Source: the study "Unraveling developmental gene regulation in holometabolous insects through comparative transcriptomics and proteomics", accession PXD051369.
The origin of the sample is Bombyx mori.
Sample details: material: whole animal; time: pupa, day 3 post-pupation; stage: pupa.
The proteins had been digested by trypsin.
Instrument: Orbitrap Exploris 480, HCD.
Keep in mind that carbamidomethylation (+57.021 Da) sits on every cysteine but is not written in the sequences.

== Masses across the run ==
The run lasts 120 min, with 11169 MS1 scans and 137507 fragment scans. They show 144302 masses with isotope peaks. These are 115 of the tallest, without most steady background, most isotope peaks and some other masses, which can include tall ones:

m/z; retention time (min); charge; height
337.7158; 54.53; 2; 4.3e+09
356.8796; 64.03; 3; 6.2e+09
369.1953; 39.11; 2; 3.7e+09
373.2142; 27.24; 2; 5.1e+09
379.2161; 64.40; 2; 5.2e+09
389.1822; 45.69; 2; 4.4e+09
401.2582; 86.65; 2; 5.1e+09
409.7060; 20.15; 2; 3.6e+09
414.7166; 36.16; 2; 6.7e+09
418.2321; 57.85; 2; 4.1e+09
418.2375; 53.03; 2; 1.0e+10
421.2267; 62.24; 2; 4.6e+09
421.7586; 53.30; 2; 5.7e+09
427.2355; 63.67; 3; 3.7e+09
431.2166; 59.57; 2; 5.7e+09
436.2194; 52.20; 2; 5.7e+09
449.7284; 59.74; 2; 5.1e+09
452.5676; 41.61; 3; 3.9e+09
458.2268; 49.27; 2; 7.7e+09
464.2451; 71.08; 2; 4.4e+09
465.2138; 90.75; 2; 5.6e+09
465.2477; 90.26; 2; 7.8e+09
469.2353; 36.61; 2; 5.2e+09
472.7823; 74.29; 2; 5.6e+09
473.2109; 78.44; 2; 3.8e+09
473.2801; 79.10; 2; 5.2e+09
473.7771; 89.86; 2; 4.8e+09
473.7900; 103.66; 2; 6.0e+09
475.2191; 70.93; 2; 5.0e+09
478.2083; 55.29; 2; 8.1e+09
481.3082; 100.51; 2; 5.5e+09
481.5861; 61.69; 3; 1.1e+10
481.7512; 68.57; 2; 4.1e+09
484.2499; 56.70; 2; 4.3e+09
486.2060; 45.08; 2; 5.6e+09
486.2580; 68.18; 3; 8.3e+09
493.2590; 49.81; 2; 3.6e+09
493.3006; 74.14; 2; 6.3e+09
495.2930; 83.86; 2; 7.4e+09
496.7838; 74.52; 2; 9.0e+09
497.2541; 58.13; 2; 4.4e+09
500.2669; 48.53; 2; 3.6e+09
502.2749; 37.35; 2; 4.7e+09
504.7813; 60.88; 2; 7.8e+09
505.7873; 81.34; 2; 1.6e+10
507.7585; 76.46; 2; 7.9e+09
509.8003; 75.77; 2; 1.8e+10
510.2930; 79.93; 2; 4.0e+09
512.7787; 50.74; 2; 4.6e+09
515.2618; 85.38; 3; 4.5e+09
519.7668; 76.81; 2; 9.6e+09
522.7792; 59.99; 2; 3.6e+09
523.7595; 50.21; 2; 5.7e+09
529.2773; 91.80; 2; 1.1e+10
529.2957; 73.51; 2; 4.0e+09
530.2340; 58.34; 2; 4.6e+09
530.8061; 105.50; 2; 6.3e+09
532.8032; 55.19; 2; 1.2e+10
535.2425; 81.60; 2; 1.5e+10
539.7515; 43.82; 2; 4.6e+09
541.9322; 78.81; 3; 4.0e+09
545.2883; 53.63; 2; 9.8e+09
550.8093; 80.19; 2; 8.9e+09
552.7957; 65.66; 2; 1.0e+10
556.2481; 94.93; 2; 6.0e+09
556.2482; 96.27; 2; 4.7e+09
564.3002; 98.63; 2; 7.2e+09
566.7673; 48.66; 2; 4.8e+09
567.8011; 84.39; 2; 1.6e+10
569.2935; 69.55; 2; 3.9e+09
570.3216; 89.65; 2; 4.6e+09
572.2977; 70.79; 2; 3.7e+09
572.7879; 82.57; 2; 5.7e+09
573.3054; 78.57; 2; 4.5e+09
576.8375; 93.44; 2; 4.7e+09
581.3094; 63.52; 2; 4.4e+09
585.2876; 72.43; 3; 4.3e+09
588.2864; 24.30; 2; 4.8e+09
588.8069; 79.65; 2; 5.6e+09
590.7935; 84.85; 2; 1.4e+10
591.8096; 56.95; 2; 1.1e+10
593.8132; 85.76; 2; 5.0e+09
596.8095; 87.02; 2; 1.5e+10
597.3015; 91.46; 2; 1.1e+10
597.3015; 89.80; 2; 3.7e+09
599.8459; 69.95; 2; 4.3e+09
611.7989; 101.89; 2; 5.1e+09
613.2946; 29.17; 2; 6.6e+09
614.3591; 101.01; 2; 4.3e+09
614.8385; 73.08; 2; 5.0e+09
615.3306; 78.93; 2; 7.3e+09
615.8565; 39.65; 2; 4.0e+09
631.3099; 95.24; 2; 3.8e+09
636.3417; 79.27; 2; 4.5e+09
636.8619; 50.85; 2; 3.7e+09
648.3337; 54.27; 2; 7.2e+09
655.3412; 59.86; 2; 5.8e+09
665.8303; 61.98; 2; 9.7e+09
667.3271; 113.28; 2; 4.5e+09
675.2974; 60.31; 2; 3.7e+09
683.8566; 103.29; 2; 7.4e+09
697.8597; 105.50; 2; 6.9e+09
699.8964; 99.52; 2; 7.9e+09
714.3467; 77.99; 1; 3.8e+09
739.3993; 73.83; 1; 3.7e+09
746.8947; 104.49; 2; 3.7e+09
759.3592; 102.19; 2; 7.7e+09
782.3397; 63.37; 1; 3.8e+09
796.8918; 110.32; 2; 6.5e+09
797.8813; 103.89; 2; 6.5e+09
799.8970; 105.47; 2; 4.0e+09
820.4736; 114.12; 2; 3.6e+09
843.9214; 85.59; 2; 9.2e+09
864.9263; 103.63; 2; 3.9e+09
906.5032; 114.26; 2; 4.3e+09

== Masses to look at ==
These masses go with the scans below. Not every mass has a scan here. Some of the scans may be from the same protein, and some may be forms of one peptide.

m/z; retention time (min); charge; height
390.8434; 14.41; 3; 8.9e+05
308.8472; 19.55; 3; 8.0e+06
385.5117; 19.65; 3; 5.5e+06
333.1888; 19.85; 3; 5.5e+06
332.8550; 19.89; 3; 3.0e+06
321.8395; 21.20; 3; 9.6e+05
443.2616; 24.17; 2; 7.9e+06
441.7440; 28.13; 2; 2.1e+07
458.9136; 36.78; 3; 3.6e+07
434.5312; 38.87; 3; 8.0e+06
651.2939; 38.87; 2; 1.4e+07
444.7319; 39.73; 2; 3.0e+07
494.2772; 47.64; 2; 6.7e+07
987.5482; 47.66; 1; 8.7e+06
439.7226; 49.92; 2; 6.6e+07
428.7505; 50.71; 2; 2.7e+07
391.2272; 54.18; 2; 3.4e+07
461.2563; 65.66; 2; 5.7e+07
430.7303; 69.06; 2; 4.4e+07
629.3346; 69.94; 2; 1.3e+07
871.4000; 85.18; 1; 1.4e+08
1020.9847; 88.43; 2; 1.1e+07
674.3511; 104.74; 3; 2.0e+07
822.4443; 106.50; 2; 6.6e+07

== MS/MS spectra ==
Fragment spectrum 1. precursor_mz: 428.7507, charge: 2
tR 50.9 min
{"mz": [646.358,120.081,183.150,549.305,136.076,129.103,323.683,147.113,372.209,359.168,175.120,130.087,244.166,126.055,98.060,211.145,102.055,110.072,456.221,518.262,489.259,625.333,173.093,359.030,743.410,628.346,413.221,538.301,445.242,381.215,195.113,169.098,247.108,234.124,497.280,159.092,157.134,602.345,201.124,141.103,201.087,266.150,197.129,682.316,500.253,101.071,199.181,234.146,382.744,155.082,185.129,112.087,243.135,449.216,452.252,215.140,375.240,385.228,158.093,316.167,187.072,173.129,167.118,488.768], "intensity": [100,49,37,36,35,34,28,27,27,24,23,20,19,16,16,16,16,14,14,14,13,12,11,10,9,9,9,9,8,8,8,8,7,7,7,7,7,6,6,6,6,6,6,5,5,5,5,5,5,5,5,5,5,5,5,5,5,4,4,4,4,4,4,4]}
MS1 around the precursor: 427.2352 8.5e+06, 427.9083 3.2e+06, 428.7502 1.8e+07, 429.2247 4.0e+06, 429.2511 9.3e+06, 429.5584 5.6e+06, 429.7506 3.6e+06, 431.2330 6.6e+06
Fragment assignments: 147.113 -> y1; 234.146 -> y2; 381.215 -> y3; 452.252 -> y4; 549.305 -> y5; 646.358 -> y6; 323.683 -> y6++; 743.410 -> y7; 372.209 -> y7++; 211.145 -> b2; 129.103 -> y1-H2O; 130.087 -> y1-NH3; 266.150 -> y5-H2O++; 628.346 -> y6-H2O; 183.150 -> a2; 141.103 -> PA-CO internal; 167.118 -> PP-CO internal; 169.098 -> PA internal; 195.113 -> PP internal; 316.167 -> PAF internal; 413.221 -> PPAF internal; 500.253 -> PPAFS internal; 120.081 -> F immonium
Best hit: LPPPAFSK
Certainty: secure
Protein: Microtubule-actin cross-linking factor 1 (A0A8R2M5C6)

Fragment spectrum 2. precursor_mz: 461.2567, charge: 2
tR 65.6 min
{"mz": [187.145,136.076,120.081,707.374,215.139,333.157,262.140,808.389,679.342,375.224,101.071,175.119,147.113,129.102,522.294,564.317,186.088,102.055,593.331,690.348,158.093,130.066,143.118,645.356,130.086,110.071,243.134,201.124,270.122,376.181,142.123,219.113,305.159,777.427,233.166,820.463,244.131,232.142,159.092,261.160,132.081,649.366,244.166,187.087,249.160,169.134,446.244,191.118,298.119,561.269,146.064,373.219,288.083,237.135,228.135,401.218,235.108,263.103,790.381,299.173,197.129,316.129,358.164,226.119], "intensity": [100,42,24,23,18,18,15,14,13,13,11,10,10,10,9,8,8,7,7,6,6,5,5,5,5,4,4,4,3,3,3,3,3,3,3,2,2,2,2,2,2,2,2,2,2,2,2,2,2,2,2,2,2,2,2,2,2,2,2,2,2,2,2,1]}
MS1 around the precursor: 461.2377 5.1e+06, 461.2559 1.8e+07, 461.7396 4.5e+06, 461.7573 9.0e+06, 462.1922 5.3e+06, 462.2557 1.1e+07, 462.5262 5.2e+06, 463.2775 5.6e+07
Fragment assignments: 147.113 -> y1; 262.140 -> y2; 375.224 -> y3; 522.294 -> y4; 593.331 -> y5; 707.374 -> y6; 820.463 -> y7; 215.139 -> b2; 129.102 -> y1-H2O; 130.086 -> y1-NH3; 244.131 -> y2-H2O; 690.348 -> y6-NH3; 197.129 -> b2-H2O; 187.145 -> a2; 158.093 -> NA-CO internal; 186.088 -> NA internal; 191.118 -> AF-CO internal; 219.113 -> AF internal; 228.135 -> LN internal; 233.166 -> FL-CO internal; 261.160 -> FL internal; 299.173 -> LNA internal; 333.157 -> NAF internal; 446.244 -> LNAF internal; 120.081 -> F immonium
Best hit: TLNAFLDK
Certainty: secure
Protein: Microtubule-actin cross-linking factor 1 (A0A8R2M5C6)
Likely also present: IEDFLER, charge 2, m/z 461.24; its peaks: 175.119 -> y1; 243.134 -> b2; 358.164 -> b3; 564.317 -> y4; 679.342 -> y5; 808.389 -> y6

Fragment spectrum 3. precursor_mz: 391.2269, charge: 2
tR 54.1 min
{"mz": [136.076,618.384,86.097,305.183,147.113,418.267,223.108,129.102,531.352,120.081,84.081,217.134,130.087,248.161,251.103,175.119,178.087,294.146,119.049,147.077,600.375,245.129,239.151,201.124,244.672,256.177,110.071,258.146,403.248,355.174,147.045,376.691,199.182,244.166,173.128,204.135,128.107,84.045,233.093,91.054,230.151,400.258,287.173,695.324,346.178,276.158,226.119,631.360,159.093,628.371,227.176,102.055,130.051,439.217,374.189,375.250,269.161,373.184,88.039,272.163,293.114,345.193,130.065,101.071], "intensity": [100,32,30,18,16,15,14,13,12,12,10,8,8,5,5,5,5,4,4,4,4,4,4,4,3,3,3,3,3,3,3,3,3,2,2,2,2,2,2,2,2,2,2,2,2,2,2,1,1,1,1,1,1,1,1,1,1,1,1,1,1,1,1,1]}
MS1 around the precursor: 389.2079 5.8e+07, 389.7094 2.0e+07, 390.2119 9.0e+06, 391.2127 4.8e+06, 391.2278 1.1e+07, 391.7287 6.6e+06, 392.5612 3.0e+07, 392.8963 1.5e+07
Fragment assignments: 147.113 -> y1; 248.161 -> y2; 305.183 -> y3; 418.267 -> y4; 531.352 -> y5; 618.384 -> y6; 251.103 -> b2; 129.102 -> y1-H2O; 130.087 -> y1-NH3; 230.151 -> y2-H2O; 287.173 -> y3-H2O; 400.258 -> y4-H2O; 201.124 -> y4-NH3++; 600.375 -> y6-H2O; 233.093 -> b2-H2O; 346.178 -> b3-H2O; 223.108 -> a2; 199.182 -> LL-CO internal; 227.176 -> LL internal; 272.163 -> LGT internal; 84.081 -> K-NH3 immonium; 86.097 -> L/I immonium; 136.076 -> Y immonium
Best hit: YSLLGTK
Certainty: probable
Protein: Microtubule-actin cross-linking factor 1 (A0A8R2M5C6)

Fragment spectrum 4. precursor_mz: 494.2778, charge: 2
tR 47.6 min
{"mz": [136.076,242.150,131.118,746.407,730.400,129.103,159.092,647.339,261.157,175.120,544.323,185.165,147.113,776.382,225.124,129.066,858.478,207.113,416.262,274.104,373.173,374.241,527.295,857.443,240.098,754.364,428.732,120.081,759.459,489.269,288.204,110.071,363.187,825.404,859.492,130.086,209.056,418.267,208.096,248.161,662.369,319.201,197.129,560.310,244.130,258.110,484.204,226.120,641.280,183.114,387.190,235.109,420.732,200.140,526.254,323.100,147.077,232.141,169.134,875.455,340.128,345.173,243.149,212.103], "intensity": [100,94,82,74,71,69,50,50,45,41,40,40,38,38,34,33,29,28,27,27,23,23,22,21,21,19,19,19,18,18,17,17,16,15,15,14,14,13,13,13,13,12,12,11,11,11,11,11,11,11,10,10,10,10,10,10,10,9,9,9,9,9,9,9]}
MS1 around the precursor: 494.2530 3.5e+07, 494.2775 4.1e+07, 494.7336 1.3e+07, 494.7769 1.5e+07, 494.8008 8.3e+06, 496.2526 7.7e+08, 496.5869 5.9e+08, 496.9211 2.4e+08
Fragment assignments: 147.113 -> y1; 261.157 -> y2; 374.241 -> y3; 489.269 -> y4; 560.310 -> y5; 647.339 -> y6; 746.407 -> y7; 242.150 -> b2; 129.103 -> y1-H2O; 130.086 -> y1-NH3; 244.130 -> y2-NH3; 857.443 -> y8-NH3; 428.732 -> y8-H2O++; 225.124 -> b2-NH3; 274.104 -> SAD internal; 373.173 -> VSAD internal; 387.190 -> SADI internal
Best hit: LQVSADINK
Certainty: secure
Protein: Microtubule-actin cross-linking factor 1 (A0A8R2M5C6)
Likely also present: YALDYSEK, charge 2, m/z 494.73; its peaks: 235.109 -> b2; 363.187 -> y3; 526.254 -> y4; 641.280 -> y5; 754.364 -> y6; 825.404 -> y7

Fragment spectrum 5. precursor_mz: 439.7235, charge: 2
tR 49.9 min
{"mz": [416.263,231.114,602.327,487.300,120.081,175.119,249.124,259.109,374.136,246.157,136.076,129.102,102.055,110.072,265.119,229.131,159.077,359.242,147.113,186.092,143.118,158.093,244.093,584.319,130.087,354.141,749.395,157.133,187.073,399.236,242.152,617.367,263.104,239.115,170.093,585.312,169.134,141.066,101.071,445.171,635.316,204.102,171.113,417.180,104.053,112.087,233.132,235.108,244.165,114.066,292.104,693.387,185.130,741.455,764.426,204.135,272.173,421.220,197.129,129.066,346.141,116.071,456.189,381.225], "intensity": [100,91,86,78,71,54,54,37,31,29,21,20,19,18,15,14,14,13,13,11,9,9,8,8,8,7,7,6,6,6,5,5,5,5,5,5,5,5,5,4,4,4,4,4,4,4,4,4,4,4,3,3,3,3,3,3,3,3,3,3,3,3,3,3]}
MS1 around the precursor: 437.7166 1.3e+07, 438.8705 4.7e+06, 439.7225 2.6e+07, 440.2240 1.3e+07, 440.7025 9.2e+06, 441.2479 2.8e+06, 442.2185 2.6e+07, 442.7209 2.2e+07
Fragment assignments: 175.119 -> y1; 246.157 -> y2; 359.242 -> y3; 416.263 -> y4; 487.300 -> y5; 602.327 -> y6; 749.395 -> y7; 158.093 -> y1-NH3; 229.131 -> y2-NH3; 399.236 -> y4-NH3; 584.319 -> y6-H2O; 259.109 -> b2-H2O; 374.136 -> b3-H2O; 445.171 -> b4-H2O; 102.055 -> a1; 249.124 -> a2; 101.071 -> AG-CO internal; 129.066 -> AG internal; 143.118 -> GL-CO internal; 157.133 -> LA-CO internal; 159.077 -> DA-CO internal; 171.113 -> GL internal; 185.130 -> LA internal; 187.073 -> DA internal; 235.108 -> FD-CO internal; 242.152 -> AGL internal; 244.093 -> DAG internal; 263.104 -> FD internal; 112.087 -> R-NH3 immonium; 120.081 -> F immonium
Best hit: EFDAGLAR
Certainty: secure
Protein: Microtubule-actin cross-linking factor 1 (A0A8R2M5C6)

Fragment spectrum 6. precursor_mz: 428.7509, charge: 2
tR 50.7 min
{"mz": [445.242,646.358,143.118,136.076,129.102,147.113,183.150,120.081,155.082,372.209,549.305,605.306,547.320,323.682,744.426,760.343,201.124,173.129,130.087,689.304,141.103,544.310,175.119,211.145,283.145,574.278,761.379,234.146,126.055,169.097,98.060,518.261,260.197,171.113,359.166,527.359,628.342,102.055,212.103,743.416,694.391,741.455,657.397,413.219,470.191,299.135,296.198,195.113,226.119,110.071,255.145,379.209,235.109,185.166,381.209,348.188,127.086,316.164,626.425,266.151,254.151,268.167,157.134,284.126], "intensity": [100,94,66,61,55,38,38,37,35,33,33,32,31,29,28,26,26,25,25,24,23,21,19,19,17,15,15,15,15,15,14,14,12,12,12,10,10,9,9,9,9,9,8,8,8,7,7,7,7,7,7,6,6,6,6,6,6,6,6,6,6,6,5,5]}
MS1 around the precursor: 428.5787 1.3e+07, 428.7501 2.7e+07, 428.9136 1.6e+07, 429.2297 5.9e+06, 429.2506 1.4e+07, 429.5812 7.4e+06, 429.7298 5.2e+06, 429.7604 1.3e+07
Same precursor as scan 1 and at about the same time. The peaks in common include that scan's b2, y1, y2, y5, y6, y6++, y7 and y7++.
Fragment assignments: 147.113 -> y1; 234.146 -> y2; 549.305 -> y5; 646.358 -> y6; 323.682 -> y6++; 743.416 -> y7; 372.209 -> y7++; 211.145 -> b2; 129.102 -> y1-H2O; 130.087 -> y1-NH3; 266.151 -> y5-H2O++; 628.342 -> y6-H2O; 183.150 -> a2; 316.164 -> PAF internal; 413.219 -> PPAF internal; 120.081 -> F immonium
Best hit: LPPPAFSK
Certainty: secure
Protein: Microtubule-actin cross-linking factor 1 (A0A8R2M5C6)

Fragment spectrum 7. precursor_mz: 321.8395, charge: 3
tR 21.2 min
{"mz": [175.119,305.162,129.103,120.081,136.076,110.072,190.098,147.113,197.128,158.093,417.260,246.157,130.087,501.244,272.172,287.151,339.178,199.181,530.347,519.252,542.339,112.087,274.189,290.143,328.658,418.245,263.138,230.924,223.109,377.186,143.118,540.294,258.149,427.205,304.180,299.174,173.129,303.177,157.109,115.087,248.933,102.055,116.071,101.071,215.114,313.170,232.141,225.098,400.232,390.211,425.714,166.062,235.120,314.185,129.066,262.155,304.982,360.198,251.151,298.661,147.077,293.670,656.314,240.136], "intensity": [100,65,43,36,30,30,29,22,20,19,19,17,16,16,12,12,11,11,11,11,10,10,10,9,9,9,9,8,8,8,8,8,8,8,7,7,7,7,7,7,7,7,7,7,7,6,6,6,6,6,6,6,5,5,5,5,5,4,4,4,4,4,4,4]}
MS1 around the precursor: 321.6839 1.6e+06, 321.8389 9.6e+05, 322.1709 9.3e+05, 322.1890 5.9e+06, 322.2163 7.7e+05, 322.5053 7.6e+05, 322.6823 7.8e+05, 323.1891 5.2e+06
Fragment assignments: 175.119 -> y1; 246.157 -> y2; 519.252 -> y5; 656.314 -> y6; 328.658 -> y6++; 377.186 -> y7++; 425.714 -> y8++; 157.109 -> y1-H2O; 158.093 -> y1-NH3; 501.244 -> y5-H2O; 110.072 -> H immonium; 112.087 -> R-NH3 immonium
Best hit: LPPHSADAR
Certainty: secure
Protein: Microtubule-actin cross-linking factor 1 (A0A8R2M5C6)

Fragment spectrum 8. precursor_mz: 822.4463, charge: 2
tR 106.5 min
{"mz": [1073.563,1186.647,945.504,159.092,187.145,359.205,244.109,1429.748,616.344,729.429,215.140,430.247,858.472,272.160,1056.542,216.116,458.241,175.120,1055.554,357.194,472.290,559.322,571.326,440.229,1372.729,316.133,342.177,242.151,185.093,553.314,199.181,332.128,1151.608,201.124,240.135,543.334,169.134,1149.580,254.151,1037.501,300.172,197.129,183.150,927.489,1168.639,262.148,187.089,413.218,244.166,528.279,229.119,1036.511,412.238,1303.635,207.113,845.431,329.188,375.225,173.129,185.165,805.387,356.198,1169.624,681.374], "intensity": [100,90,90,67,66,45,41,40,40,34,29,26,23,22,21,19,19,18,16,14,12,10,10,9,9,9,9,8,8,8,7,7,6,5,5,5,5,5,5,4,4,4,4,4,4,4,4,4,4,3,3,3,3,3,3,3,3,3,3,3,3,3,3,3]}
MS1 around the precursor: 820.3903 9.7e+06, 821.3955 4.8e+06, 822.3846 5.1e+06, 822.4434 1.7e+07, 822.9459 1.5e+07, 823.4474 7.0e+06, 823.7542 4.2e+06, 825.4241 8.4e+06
Fragment assignments: 175.120 -> y1; 359.205 -> y3; 472.290 -> y4; 559.322 -> y5; 616.344 -> y6; 729.429 -> y7; 858.472 -> y8; 945.504 -> y9; 1073.563 -> y10; 1186.647 -> y11; 1372.729 -> y12; 1429.748 -> y13; 215.140 -> b2; 272.160 -> b3; 458.241 -> b4; 571.326 -> b5; 342.177 -> y3-NH3; 927.489 -> y9-H2O; 1055.554 -> y10-H2O; 1056.542 -> y10-NH3; 528.279 -> y10-H2O++; 1168.639 -> y11-H2O; 1169.624 -> y11-NH3; 197.129 -> b2-H2O; 254.151 -> b3-H2O; 440.229 -> b4-H2O; 553.314 -> b5-H2O; 681.374 -> b6-H2O; 187.145 -> a2; 244.166 -> a3; 430.247 -> a4; 543.334 -> a5; 173.129 -> SL-CO internal; 185.093 -> PS internal; 201.124 -> SL internal; 216.116 -> GW-CO internal; 242.151 -> LQ internal; 244.109 -> GW internal; 300.172 -> WL internal; 357.194 -> LGW internal; 159.092 -> W immonium
Best hit: TLGWLQSELGSLPSR
Certainty: secure
Protein: Microtubule-actin cross-linking factor 1 (A0A8R2M5C6)

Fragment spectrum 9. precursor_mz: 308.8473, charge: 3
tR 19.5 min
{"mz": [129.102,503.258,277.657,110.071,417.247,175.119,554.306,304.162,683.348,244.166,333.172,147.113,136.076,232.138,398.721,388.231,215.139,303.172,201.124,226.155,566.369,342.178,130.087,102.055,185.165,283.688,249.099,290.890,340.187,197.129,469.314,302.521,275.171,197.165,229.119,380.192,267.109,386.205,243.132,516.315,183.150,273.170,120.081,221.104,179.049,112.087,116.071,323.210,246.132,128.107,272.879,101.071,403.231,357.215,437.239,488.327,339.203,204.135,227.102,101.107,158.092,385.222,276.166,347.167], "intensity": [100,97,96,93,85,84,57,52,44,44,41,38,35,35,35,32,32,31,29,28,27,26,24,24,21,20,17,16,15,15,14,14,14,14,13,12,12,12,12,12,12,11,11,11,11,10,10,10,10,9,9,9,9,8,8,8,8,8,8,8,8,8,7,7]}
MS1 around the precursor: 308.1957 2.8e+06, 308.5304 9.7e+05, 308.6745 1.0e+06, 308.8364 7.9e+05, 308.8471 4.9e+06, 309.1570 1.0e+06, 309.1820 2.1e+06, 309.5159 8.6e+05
Fragment assignments: 175.119 -> y1; 304.162 -> y2; 417.247 -> y3; 554.306 -> y4; 277.657 -> y4++; 683.348 -> y5; 342.178 -> y5++; 398.721 -> y6++; 158.092 -> y1-NH3; 333.172 -> y5-H2O++; 246.132 -> b4-NH3++; 101.107 -> a1; 303.172 -> p-NH3+++; 215.139 -> IE-CO internal; 243.132 -> IE internal; 249.099 -> EH-H2O internal; 267.109 -> EH internal; 380.192 -> IEH internal; 102.055 -> E immonium; 110.071 -> H immonium; 112.087 -> R-NH3 immonium
Best hit: KIEHLER
Certainty: secure
Protein: Microtubule-actin cross-linking factor 1 (A0A8R2M5C6)

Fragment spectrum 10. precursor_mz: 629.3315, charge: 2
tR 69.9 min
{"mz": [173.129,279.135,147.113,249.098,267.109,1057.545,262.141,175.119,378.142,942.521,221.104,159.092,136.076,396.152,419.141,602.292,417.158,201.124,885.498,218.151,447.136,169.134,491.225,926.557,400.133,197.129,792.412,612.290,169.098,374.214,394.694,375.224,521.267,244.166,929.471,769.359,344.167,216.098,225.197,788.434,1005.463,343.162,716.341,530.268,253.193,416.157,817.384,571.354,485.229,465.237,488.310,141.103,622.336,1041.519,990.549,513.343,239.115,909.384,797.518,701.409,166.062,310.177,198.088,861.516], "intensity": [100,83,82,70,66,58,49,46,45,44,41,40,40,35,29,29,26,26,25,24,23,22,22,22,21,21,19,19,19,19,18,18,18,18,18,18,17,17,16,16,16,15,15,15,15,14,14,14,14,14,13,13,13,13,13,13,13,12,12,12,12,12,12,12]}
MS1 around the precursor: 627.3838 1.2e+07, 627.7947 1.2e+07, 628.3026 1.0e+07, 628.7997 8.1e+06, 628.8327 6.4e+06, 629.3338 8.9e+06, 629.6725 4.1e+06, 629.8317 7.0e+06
Fragment assignments: 147.113 -> y1; 262.141 -> y2; 375.224 -> y3; 488.310 -> y4; 861.516 -> y7; 990.549 -> y8; 267.109 -> b2; 396.152 -> b3; 769.359 -> b6; 797.518 -> y7-CH4SO; 926.557 -> y8-CH4SO; 249.098 -> b2-H2O; 378.142 -> b3-H2O; 491.225 -> b4-H2O; 239.115 -> a2; 374.214 -> IIM[Oxidation] internal
Best hit: EHEIIM[Oxidation]LIDK as its M+1 isotope
Certainty: secure
Protein: Microtubule-actin cross-linking factor 1 (A0A8R2M5C6)

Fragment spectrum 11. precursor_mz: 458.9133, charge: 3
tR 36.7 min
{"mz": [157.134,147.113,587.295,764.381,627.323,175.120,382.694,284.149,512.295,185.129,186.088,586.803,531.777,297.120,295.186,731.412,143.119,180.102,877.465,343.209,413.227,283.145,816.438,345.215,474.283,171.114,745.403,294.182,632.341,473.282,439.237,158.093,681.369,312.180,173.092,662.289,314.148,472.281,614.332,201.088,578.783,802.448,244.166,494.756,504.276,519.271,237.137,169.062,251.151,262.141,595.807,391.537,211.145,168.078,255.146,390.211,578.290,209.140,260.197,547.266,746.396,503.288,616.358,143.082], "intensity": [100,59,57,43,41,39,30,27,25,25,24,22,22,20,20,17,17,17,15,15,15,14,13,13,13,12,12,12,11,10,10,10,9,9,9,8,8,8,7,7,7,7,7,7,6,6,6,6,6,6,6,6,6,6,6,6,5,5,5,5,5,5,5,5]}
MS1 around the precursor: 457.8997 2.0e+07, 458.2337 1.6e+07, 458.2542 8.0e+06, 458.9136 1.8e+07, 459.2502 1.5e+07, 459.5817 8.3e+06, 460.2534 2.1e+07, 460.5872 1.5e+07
Fragment assignments: 175.120 -> y1; 312.180 -> y2; 413.227 -> y3; 512.295 -> y4; 627.323 -> y5; 764.381 -> y6; 382.694 -> y6++; 877.465 -> y7; 439.237 -> y7++; 531.777 -> y9++; 595.807 -> y10++; 185.129 -> b2; 158.093 -> y1-NH3; 494.756 -> y8-NH3++; 586.803 -> y10-H2O++; 587.295 -> y10-NH3++; 157.134 -> a2; 186.088 -> QG internal; 251.151 -> LH internal; 314.148 -> QGQ internal
Best hit: ALQGQLHDVTHR
Certainty: secure
Protein: Microtubule-actin cross-linking factor 1 (A0A8R2M5C6)

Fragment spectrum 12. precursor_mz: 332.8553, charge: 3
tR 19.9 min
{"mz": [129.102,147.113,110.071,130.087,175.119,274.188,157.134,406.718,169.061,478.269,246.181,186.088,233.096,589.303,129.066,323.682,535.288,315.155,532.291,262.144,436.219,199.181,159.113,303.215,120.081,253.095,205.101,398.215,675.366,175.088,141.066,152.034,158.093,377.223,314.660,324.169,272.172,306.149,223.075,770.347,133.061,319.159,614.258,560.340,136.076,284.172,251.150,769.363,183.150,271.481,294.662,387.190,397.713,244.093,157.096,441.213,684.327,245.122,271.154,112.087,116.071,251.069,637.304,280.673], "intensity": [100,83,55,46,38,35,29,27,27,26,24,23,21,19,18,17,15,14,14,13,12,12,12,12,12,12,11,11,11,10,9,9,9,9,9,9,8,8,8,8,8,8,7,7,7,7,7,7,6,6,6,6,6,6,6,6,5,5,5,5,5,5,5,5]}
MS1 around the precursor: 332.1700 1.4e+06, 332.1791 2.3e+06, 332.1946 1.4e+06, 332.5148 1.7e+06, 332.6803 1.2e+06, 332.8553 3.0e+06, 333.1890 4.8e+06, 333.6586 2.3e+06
Fragment assignments: 147.113 -> y1; 262.144 -> y2; 560.340 -> y5; 280.673 -> y5++; 675.366 -> y6; 406.718 -> y7++; 271.481 -> y7+++; 129.102 -> y1-H2O; 130.087 -> y1-NH3; 397.713 -> y7-H2O++; 589.303 -> b6-H2O; 157.134 -> a2; 110.071 -> H immonium
Best hit: ALHDGLKDK
Certainty: secure
Protein: Microtubule-actin cross-linking factor 1 (A0A8R2M5C6)

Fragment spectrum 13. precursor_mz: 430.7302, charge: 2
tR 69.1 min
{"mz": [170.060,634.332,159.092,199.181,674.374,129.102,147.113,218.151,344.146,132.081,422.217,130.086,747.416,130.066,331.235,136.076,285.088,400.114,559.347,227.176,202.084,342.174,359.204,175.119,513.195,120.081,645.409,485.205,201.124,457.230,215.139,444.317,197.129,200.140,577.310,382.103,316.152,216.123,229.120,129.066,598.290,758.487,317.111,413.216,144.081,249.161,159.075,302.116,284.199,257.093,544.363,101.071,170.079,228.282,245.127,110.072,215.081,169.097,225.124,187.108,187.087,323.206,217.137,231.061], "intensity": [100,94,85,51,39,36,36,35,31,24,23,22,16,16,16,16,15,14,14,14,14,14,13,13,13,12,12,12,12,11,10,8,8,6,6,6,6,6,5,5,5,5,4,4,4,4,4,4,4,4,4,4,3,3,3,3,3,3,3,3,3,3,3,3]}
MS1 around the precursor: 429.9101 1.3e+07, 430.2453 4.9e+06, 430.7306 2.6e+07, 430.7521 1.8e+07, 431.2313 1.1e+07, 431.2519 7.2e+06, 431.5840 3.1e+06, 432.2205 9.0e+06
Fragment assignments: 147.113 -> y1; 218.151 -> y2; 331.235 -> y3; 444.317 -> y4; 559.347 -> y5; 674.374 -> y6; 302.116 -> b2; 129.102 -> y1-H2O; 130.086 -> y1-NH3; 200.140 -> y2-H2O; 201.124 -> y2-NH3; 422.217 -> p-NH3++; 344.146 -> DDL internal; 457.230 -> DDLL internal; 159.092 -> W immonium
Best hit: WDDLLAK
Certainty: secure
Protein: Microtubule-actin cross-linking factor 1 (A0A8R2M5C6)

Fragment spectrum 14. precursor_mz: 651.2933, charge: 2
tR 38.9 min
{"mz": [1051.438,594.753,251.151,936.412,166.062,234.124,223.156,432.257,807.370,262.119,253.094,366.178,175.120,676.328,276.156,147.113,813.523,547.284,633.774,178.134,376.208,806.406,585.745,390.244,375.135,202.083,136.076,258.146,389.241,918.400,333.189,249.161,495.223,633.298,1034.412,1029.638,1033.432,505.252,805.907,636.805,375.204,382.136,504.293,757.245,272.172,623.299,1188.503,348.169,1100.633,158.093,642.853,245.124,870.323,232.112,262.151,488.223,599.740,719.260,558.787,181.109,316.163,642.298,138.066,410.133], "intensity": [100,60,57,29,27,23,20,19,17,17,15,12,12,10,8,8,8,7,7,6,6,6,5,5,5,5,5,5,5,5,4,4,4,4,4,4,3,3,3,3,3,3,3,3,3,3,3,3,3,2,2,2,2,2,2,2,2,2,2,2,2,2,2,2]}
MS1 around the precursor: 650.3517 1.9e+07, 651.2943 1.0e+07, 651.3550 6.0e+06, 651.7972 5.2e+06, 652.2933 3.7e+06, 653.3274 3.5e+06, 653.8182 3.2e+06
Fragment assignments: 175.120 -> y1; 262.151 -> y2; 333.189 -> y3; 432.257 -> y4; 547.284 -> y5; 676.328 -> y6; 807.370 -> y7; 936.412 -> y8; 1051.438 -> y9; 1188.503 -> y10; 594.753 -> y10++; 251.151 -> b2; 366.178 -> b3; 495.223 -> b4; 158.093 -> y1-NH3; 245.124 -> y2-NH3; 316.163 -> y3-NH3; 918.400 -> y8-H2O; 1033.432 -> y9-H2O; 1034.412 -> y9-NH3; 585.745 -> y10-H2O++; 348.169 -> b3-H2O; 223.156 -> a2; 253.094 -> HD internal; 258.146 -> VAS internal; 382.136 -> HDE internal
Best hit: LHDEMEDVASR
Certainty: secure
Protein: Microtubule-actin cross-linking factor 1 (A0A8R2M5C6)

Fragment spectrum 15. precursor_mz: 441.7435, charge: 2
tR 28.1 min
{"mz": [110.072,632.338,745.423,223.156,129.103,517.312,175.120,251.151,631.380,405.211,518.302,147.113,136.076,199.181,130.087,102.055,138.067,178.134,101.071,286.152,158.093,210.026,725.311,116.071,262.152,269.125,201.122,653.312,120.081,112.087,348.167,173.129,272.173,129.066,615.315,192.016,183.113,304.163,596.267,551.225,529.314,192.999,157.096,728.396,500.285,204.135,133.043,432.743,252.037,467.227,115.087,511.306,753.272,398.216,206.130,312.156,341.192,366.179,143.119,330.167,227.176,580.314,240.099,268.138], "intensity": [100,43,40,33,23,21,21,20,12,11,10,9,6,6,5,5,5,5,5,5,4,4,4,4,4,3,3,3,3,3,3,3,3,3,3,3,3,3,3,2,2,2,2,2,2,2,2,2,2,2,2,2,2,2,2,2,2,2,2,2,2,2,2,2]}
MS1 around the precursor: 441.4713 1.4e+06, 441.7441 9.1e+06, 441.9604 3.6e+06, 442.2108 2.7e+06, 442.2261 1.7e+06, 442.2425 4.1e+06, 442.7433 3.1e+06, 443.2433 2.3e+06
Fragment assignments: 175.120 -> y1; 517.312 -> y4; 632.338 -> y5; 745.423 -> y6; 251.151 -> b2; 366.179 -> b3; 467.227 -> b4; 580.314 -> b5; 158.093 -> y1-NH3; 286.152 -> y2-NH3; 500.285 -> y4-NH3; 615.315 -> y5-NH3; 728.396 -> y6-NH3; 348.167 -> b3-H2O; 223.156 -> a2; 432.743 -> p-H2O++; 312.156 -> LDT-H2O internal; 330.167 -> LDT internal; 101.071 -> Q immonium; 110.072 -> H immonium; 112.087 -> R-NH3 immonium
Best hit: HLDTLQR
Certainty: secure
Protein: Microtubule-actin cross-linking factor 1 (A0A8R2M5C6)

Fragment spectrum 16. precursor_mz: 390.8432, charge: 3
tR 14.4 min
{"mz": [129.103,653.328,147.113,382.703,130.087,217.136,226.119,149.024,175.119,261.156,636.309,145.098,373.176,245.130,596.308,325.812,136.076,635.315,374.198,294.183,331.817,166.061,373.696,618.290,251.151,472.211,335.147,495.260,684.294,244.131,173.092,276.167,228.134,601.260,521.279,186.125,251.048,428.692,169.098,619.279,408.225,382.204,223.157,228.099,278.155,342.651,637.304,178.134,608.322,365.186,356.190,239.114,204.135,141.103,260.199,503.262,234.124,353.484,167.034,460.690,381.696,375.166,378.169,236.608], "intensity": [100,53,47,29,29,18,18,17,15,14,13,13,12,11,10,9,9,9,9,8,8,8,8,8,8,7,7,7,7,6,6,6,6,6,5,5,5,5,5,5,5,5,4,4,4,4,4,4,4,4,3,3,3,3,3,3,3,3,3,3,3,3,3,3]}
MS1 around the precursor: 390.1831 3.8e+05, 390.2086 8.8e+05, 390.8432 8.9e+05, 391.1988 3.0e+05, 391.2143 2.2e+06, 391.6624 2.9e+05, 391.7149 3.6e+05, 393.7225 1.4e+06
Fragment assignments: 175.119 -> y1; 335.147 -> y2; 472.211 -> y3; 236.608 -> y3++; 460.690 -> y7++; 251.151 -> b2; 684.294 -> y5-CH4SO; 428.692 -> y7-CH4SO++; 223.157 -> a2
Best hit: LHTAM[Oxidation]EHCR
Certainty: probable
Protein: Microtubule-actin cross-linking factor 1 (A0A8R2M5C6)
Likely also present: KGTSFNK, charge 2, m/z 391.21; its peaks: 147.113 -> y1; 186.125 -> b2; 261.156 -> y2; 408.225 -> y3; 495.260 -> y4; 596.308 -> y5; 635.315 -> b6; 653.328 -> y6

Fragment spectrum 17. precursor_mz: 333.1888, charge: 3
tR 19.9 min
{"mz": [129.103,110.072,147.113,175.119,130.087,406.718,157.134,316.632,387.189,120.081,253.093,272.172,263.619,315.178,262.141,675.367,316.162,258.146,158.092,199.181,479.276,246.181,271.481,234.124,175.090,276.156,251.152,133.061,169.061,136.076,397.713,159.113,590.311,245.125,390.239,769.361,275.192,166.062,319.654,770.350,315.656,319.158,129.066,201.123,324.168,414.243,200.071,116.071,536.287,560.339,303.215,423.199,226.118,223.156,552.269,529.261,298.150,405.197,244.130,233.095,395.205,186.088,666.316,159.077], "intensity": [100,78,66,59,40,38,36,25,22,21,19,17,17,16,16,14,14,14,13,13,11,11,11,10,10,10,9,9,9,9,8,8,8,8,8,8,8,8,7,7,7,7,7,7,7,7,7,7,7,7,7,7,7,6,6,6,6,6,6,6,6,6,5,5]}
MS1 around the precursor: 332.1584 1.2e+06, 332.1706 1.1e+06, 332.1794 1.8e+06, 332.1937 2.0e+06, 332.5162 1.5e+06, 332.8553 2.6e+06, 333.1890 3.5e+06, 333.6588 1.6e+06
Fragment assignments: 147.113 -> y1; 262.141 -> y2; 390.239 -> y3; 560.339 -> y5; 675.367 -> y6; 406.718 -> y7++; 271.481 -> y7+++; 129.103 -> y1-H2O; 130.087 -> y1-NH3; 244.130 -> y2-H2O; 397.713 -> y7-H2O++; 157.134 -> a2; 423.199 -> LHDG internal; 110.072 -> H immonium
Best hit: ALHDGLKDK as its M+1 isotope
Certainty: secure
Protein: Microtubule-actin cross-linking factor 1 (A0A8R2M5C6)

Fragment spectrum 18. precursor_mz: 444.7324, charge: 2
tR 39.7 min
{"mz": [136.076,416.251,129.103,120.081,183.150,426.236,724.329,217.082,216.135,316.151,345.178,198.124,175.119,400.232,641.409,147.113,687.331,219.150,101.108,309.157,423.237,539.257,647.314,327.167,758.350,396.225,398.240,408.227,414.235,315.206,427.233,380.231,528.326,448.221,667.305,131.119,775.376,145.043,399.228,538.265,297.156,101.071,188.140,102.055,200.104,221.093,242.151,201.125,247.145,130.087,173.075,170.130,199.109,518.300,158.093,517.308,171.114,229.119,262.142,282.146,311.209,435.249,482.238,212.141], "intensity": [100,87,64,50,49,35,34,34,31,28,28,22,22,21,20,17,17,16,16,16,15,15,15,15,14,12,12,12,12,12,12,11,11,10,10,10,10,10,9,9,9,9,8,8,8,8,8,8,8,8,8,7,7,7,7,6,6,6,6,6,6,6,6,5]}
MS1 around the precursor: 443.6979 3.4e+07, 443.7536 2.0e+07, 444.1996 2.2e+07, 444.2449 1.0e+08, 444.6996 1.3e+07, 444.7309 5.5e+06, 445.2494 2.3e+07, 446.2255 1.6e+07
Fragment assignments: 147.113 -> y1; 262.142 -> y2; 448.221 -> y3; 647.314 -> y5; 775.376 -> y6; 242.151 -> b2; 129.103 -> y1-H2O; 130.087 -> y1-NH3; 758.350 -> y6-NH3; 423.237 -> b4-H2O; 101.071 -> Q immonium; 101.108 -> K immonium
Best hit: IQAQWDK
Certainty: favoured
Protein: Microtubule-actin cross-linking factor 1 (A0A8R2M5C6), if the peptide is right

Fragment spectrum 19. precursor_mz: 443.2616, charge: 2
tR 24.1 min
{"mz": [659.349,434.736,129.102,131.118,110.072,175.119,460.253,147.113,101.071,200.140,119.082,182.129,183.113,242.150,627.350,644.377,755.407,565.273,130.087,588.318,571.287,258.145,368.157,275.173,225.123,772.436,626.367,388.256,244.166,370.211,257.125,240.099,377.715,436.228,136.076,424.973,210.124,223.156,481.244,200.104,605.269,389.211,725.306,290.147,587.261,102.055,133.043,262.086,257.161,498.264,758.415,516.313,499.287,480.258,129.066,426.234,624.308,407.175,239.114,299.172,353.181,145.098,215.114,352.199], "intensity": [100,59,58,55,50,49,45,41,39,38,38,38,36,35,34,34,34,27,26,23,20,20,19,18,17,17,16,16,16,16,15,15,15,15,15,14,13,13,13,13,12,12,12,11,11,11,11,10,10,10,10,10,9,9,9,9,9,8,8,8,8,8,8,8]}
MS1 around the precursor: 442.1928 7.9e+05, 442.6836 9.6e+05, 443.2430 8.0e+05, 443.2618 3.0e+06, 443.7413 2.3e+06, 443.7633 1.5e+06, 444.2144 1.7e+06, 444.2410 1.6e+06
Fragment assignments: 147.113 -> y1; 275.173 -> y2; 388.256 -> y3; 516.313 -> y4; 644.377 -> y5; 772.436 -> y6; 242.150 -> b2; 370.211 -> b3; 498.264 -> b4; 129.102 -> y1-H2O; 130.087 -> y1-NH3; 257.161 -> y2-H2O; 258.145 -> y2-NH3; 499.287 -> y4-NH3; 627.350 -> y5-NH3; 755.407 -> y6-NH3; 225.123 -> b2-NH3; 352.199 -> b3-H2O; 353.181 -> b3-NH3; 480.258 -> b4-H2O; 481.244 -> b4-NH3; 101.071 -> Q immonium
Best hit: LQQQIQK
Certainty: secure
Protein: Microtubule-actin cross-linking factor 1 (A0A8R2M5C6)
Likely also present: QVAQAVDR, charge 2, m/z 443.74; its peaks: 175.119 -> y1; 290.147 -> y2; 299.172 -> b3; 460.253 -> y4; 659.349 -> y6; 758.415 -> y7

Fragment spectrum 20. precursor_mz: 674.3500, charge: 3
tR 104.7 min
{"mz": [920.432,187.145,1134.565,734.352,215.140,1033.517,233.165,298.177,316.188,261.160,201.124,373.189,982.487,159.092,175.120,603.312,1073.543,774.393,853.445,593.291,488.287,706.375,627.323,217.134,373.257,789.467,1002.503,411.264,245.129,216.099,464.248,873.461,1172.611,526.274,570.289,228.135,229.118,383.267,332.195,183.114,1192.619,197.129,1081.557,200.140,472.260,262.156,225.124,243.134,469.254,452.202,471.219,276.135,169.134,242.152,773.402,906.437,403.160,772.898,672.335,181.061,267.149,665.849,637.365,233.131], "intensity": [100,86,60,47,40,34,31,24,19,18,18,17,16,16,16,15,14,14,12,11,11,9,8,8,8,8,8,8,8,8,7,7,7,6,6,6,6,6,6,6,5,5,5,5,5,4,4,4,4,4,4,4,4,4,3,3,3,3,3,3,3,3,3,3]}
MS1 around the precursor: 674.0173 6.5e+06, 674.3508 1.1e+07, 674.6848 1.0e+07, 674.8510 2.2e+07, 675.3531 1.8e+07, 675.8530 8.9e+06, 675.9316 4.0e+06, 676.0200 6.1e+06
Fragment assignments: 175.120 -> y1; 464.248 -> y4; 593.291 -> y5; 706.375 -> y6; 853.445 -> y7; 982.487 -> y8; 1081.557 -> y9; 228.135 -> b2; 471.219 -> b4; 570.289 -> b5; 200.140 -> a2
Best hit: INNEVLQQVEFLETTSR as its M+1 isotope
Certainty: probable
Protein: Microtubule-actin cross-linking factor 1 (A0A8R2M5C6)

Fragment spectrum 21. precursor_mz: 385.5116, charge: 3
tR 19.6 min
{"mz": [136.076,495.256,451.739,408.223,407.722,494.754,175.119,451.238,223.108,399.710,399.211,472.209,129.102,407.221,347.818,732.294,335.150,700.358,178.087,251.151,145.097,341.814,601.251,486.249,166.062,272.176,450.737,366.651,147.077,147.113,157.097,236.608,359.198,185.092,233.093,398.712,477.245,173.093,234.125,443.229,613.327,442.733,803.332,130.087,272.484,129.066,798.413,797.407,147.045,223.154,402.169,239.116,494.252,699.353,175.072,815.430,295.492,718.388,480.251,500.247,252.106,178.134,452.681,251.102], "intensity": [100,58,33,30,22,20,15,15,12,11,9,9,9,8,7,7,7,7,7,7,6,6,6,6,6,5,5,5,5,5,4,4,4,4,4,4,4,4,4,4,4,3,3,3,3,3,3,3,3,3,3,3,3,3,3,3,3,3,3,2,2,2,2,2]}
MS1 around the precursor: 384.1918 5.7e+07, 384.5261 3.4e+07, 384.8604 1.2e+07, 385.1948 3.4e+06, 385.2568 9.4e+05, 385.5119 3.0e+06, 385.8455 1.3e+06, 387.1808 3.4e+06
Relative to scan 16, this peptide measures about 15.99 Da lighter. The peaks in common include scan 16's b2, y1, y2, y3 and y3++.
Fragment assignments: 175.119 -> y1; 335.150 -> y2; 472.209 -> y3; 236.608 -> y3++; 601.251 -> y4; 732.294 -> y5; 366.651 -> y5++; 803.332 -> y6; 402.169 -> y6++; 347.818 -> y8+++; 251.151 -> b2; 223.154 -> a2
Best hit: LHTAMEHCR
Certainty: probable
Protein: Microtubule-actin cross-linking factor 1 (A0A8R2M5C6)

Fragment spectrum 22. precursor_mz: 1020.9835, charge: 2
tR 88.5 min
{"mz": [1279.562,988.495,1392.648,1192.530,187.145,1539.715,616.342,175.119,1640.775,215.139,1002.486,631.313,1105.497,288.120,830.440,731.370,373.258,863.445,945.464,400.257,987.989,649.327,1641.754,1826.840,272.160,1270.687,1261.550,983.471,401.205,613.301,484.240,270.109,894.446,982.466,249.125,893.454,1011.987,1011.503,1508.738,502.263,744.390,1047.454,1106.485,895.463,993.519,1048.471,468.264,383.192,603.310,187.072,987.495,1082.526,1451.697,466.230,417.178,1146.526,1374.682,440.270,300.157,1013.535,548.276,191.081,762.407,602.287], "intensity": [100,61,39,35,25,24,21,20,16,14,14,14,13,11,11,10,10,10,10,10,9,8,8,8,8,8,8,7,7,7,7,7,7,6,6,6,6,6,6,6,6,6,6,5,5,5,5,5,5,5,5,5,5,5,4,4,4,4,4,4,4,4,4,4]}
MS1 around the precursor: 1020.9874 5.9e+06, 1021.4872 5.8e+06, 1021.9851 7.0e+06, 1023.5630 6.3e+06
Fragment assignments: 175.119 -> y1; 373.258 -> y3; 616.342 -> y5; 731.370 -> y6; 830.440 -> y7; 945.464 -> y8; 1105.497 -> y9; 1192.530 -> y10; 1279.562 -> y11; 1392.648 -> y12; 1539.715 -> y13; 1640.775 -> y14; 1826.840 -> y16; 215.139 -> b2; 272.160 -> b3; 401.205 -> b4; 649.327 -> b6; 762.407 -> b7; 1261.550 -> y11-H2O; 383.192 -> b4-H2O; 484.240 -> b5-H2O; 631.313 -> b6-H2O; 744.390 -> b7-H2O; 187.145 -> a2; 1011.987 -> p-H2O++; 187.072 -> GE internal; 249.125 -> TF internal; 270.109 -> GET-H2O internal; 288.120 -> GET internal; 300.157 -> LGE internal
Best hit: TLGETFISSCDVDQDVVR
Certainty: secure
Protein: Microtubule-actin cross-linking factor 1 (A0A8R2M5C6)

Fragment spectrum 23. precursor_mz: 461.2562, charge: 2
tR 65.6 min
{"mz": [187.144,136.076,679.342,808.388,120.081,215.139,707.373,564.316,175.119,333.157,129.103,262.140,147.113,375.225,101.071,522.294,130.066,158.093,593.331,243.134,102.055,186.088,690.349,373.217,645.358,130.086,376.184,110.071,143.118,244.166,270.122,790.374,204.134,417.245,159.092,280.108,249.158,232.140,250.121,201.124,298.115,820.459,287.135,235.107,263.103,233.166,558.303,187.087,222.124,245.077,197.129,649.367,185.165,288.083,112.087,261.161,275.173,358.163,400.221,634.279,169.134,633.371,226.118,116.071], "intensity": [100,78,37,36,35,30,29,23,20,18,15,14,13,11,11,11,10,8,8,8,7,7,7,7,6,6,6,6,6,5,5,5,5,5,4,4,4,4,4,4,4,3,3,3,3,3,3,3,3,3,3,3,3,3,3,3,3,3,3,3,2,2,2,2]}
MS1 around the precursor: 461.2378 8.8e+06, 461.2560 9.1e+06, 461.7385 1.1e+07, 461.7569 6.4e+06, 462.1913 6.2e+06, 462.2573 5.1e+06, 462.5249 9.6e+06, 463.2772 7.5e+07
The same precursor as scan 2 and at about the same time. Recurring here: that scan's b2, y1, y2, y3, y4, y5, y6 and y7.
Fragment assignments: 147.113 -> y1; 262.140 -> y2; 375.225 -> y3; 522.294 -> y4; 593.331 -> y5; 707.373 -> y6; 820.459 -> y7; 215.139 -> b2; 400.221 -> b4; 129.103 -> y1-H2O; 130.086 -> y1-NH3; 690.349 -> y6-NH3; 197.129 -> b2-H2O; 187.144 -> a2; 333.157 -> NAF internal; 120.081 -> F immonium
Best hit: TLNAFLDK
Certainty: secure
Protein: Microtubule-actin cross-linking factor 1 (A0A8R2M5C6)
Likely also present: IEDFLER, charge 2, m/z 461.24; its peaks: 175.119 -> y1; 243.134 -> b2; 358.163 -> b3; 417.245 -> y3; 564.316 -> y4; 679.342 -> y5; 808.388 -> y6

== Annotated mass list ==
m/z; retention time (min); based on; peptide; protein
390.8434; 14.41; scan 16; LHTAM[Oxidation]EHCR; Microtubule-actin cross-linking factor 1 (A0A8R2M5C6)
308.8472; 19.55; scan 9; KIEHLER; Microtubule-actin cross-linking factor 1 (A0A8R2M5C6)
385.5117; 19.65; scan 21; LHTAMEHCR; Microtubule-actin cross-linking factor 1 (A0A8R2M5C6)
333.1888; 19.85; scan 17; ALHDGLKDK as its M+1 isotope; Microtubule-actin cross-linking factor 1 (A0A8R2M5C6)
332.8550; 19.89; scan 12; ALHDGLKDK; Microtubule-actin cross-linking factor 1 (A0A8R2M5C6)
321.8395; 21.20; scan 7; LPPHSADAR; Microtubule-actin cross-linking factor 1 (A0A8R2M5C6)
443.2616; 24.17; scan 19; LQQQIQK; Microtubule-actin cross-linking factor 1 (A0A8R2M5C6)
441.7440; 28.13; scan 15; HLDTLQR; Microtubule-actin cross-linking factor 1 (A0A8R2M5C6)
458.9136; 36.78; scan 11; ALQGQLHDVTHR; Microtubule-actin cross-linking factor 1 (A0A8R2M5C6)
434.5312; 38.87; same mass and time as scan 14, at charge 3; LHDEMEDVASR; Microtubule-actin cross-linking factor 1 (A0A8R2M5C6)
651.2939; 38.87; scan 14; LHDEMEDVASR; Microtubule-actin cross-linking factor 1 (A0A8R2M5C6)
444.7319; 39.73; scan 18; IQAQWDK (uncertain); Microtubule-actin cross-linking factor 1 (A0A8R2M5C6), if the peptide is right
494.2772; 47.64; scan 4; LQVSADINK; Microtubule-actin cross-linking factor 1 (A0A8R2M5C6)
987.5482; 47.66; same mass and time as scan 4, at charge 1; LQVSADINK; Microtubule-actin cross-linking factor 1 (A0A8R2M5C6)
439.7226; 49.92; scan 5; EFDAGLAR; Microtubule-actin cross-linking factor 1 (A0A8R2M5C6)
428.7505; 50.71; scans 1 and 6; LPPPAFSK; Microtubule-actin cross-linking factor 1 (A0A8R2M5C6)
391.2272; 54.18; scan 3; YSLLGTK; Microtubule-actin cross-linking factor 1 (A0A8R2M5C6)
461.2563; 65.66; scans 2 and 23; TLNAFLDK; Microtubule-actin cross-linking factor 1 (A0A8R2M5C6)
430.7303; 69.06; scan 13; WDDLLAK; Microtubule-actin cross-linking factor 1 (A0A8R2M5C6)
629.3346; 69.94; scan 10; EHEIIM[Oxidation]LIDK as its M+1 isotope; Microtubule-actin cross-linking factor 1 (A0A8R2M5C6)
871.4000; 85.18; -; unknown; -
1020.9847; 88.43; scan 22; TLGETFISSCDVDQDVVR; Microtubule-actin cross-linking factor 1 (A0A8R2M5C6)
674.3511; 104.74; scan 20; INNEVLQQVEFLETTSR as its M+1 isotope; Microtubule-actin cross-linking factor 1 (A0A8R2M5C6)
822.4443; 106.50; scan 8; TLGWLQSELGSLPSR; Microtubule-actin cross-linking factor 1 (A0A8R2M5C6)

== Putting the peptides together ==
- Scans 1, 2, 3, 4, 5, 6, 7, 8, 9, 10, 11, 12, 13, 14, 15, 16, 17, 19, 20, 21, 22 and 23: 18 peptides of Microtubule-actin cross-linking factor 1 (A0A8R2M5C6). These scans cover residues 6197-6203, 6227-6234, 6295-6305, 6308-6316, 6392-6419, 6436-6443, 6470-6476, 6517-6523, 6549-6579, 6591-6600, 6638-6646, 6669-6676, 6705-6722 and 6735-6751 of its 9504 residues. Scan 18 may belong here too.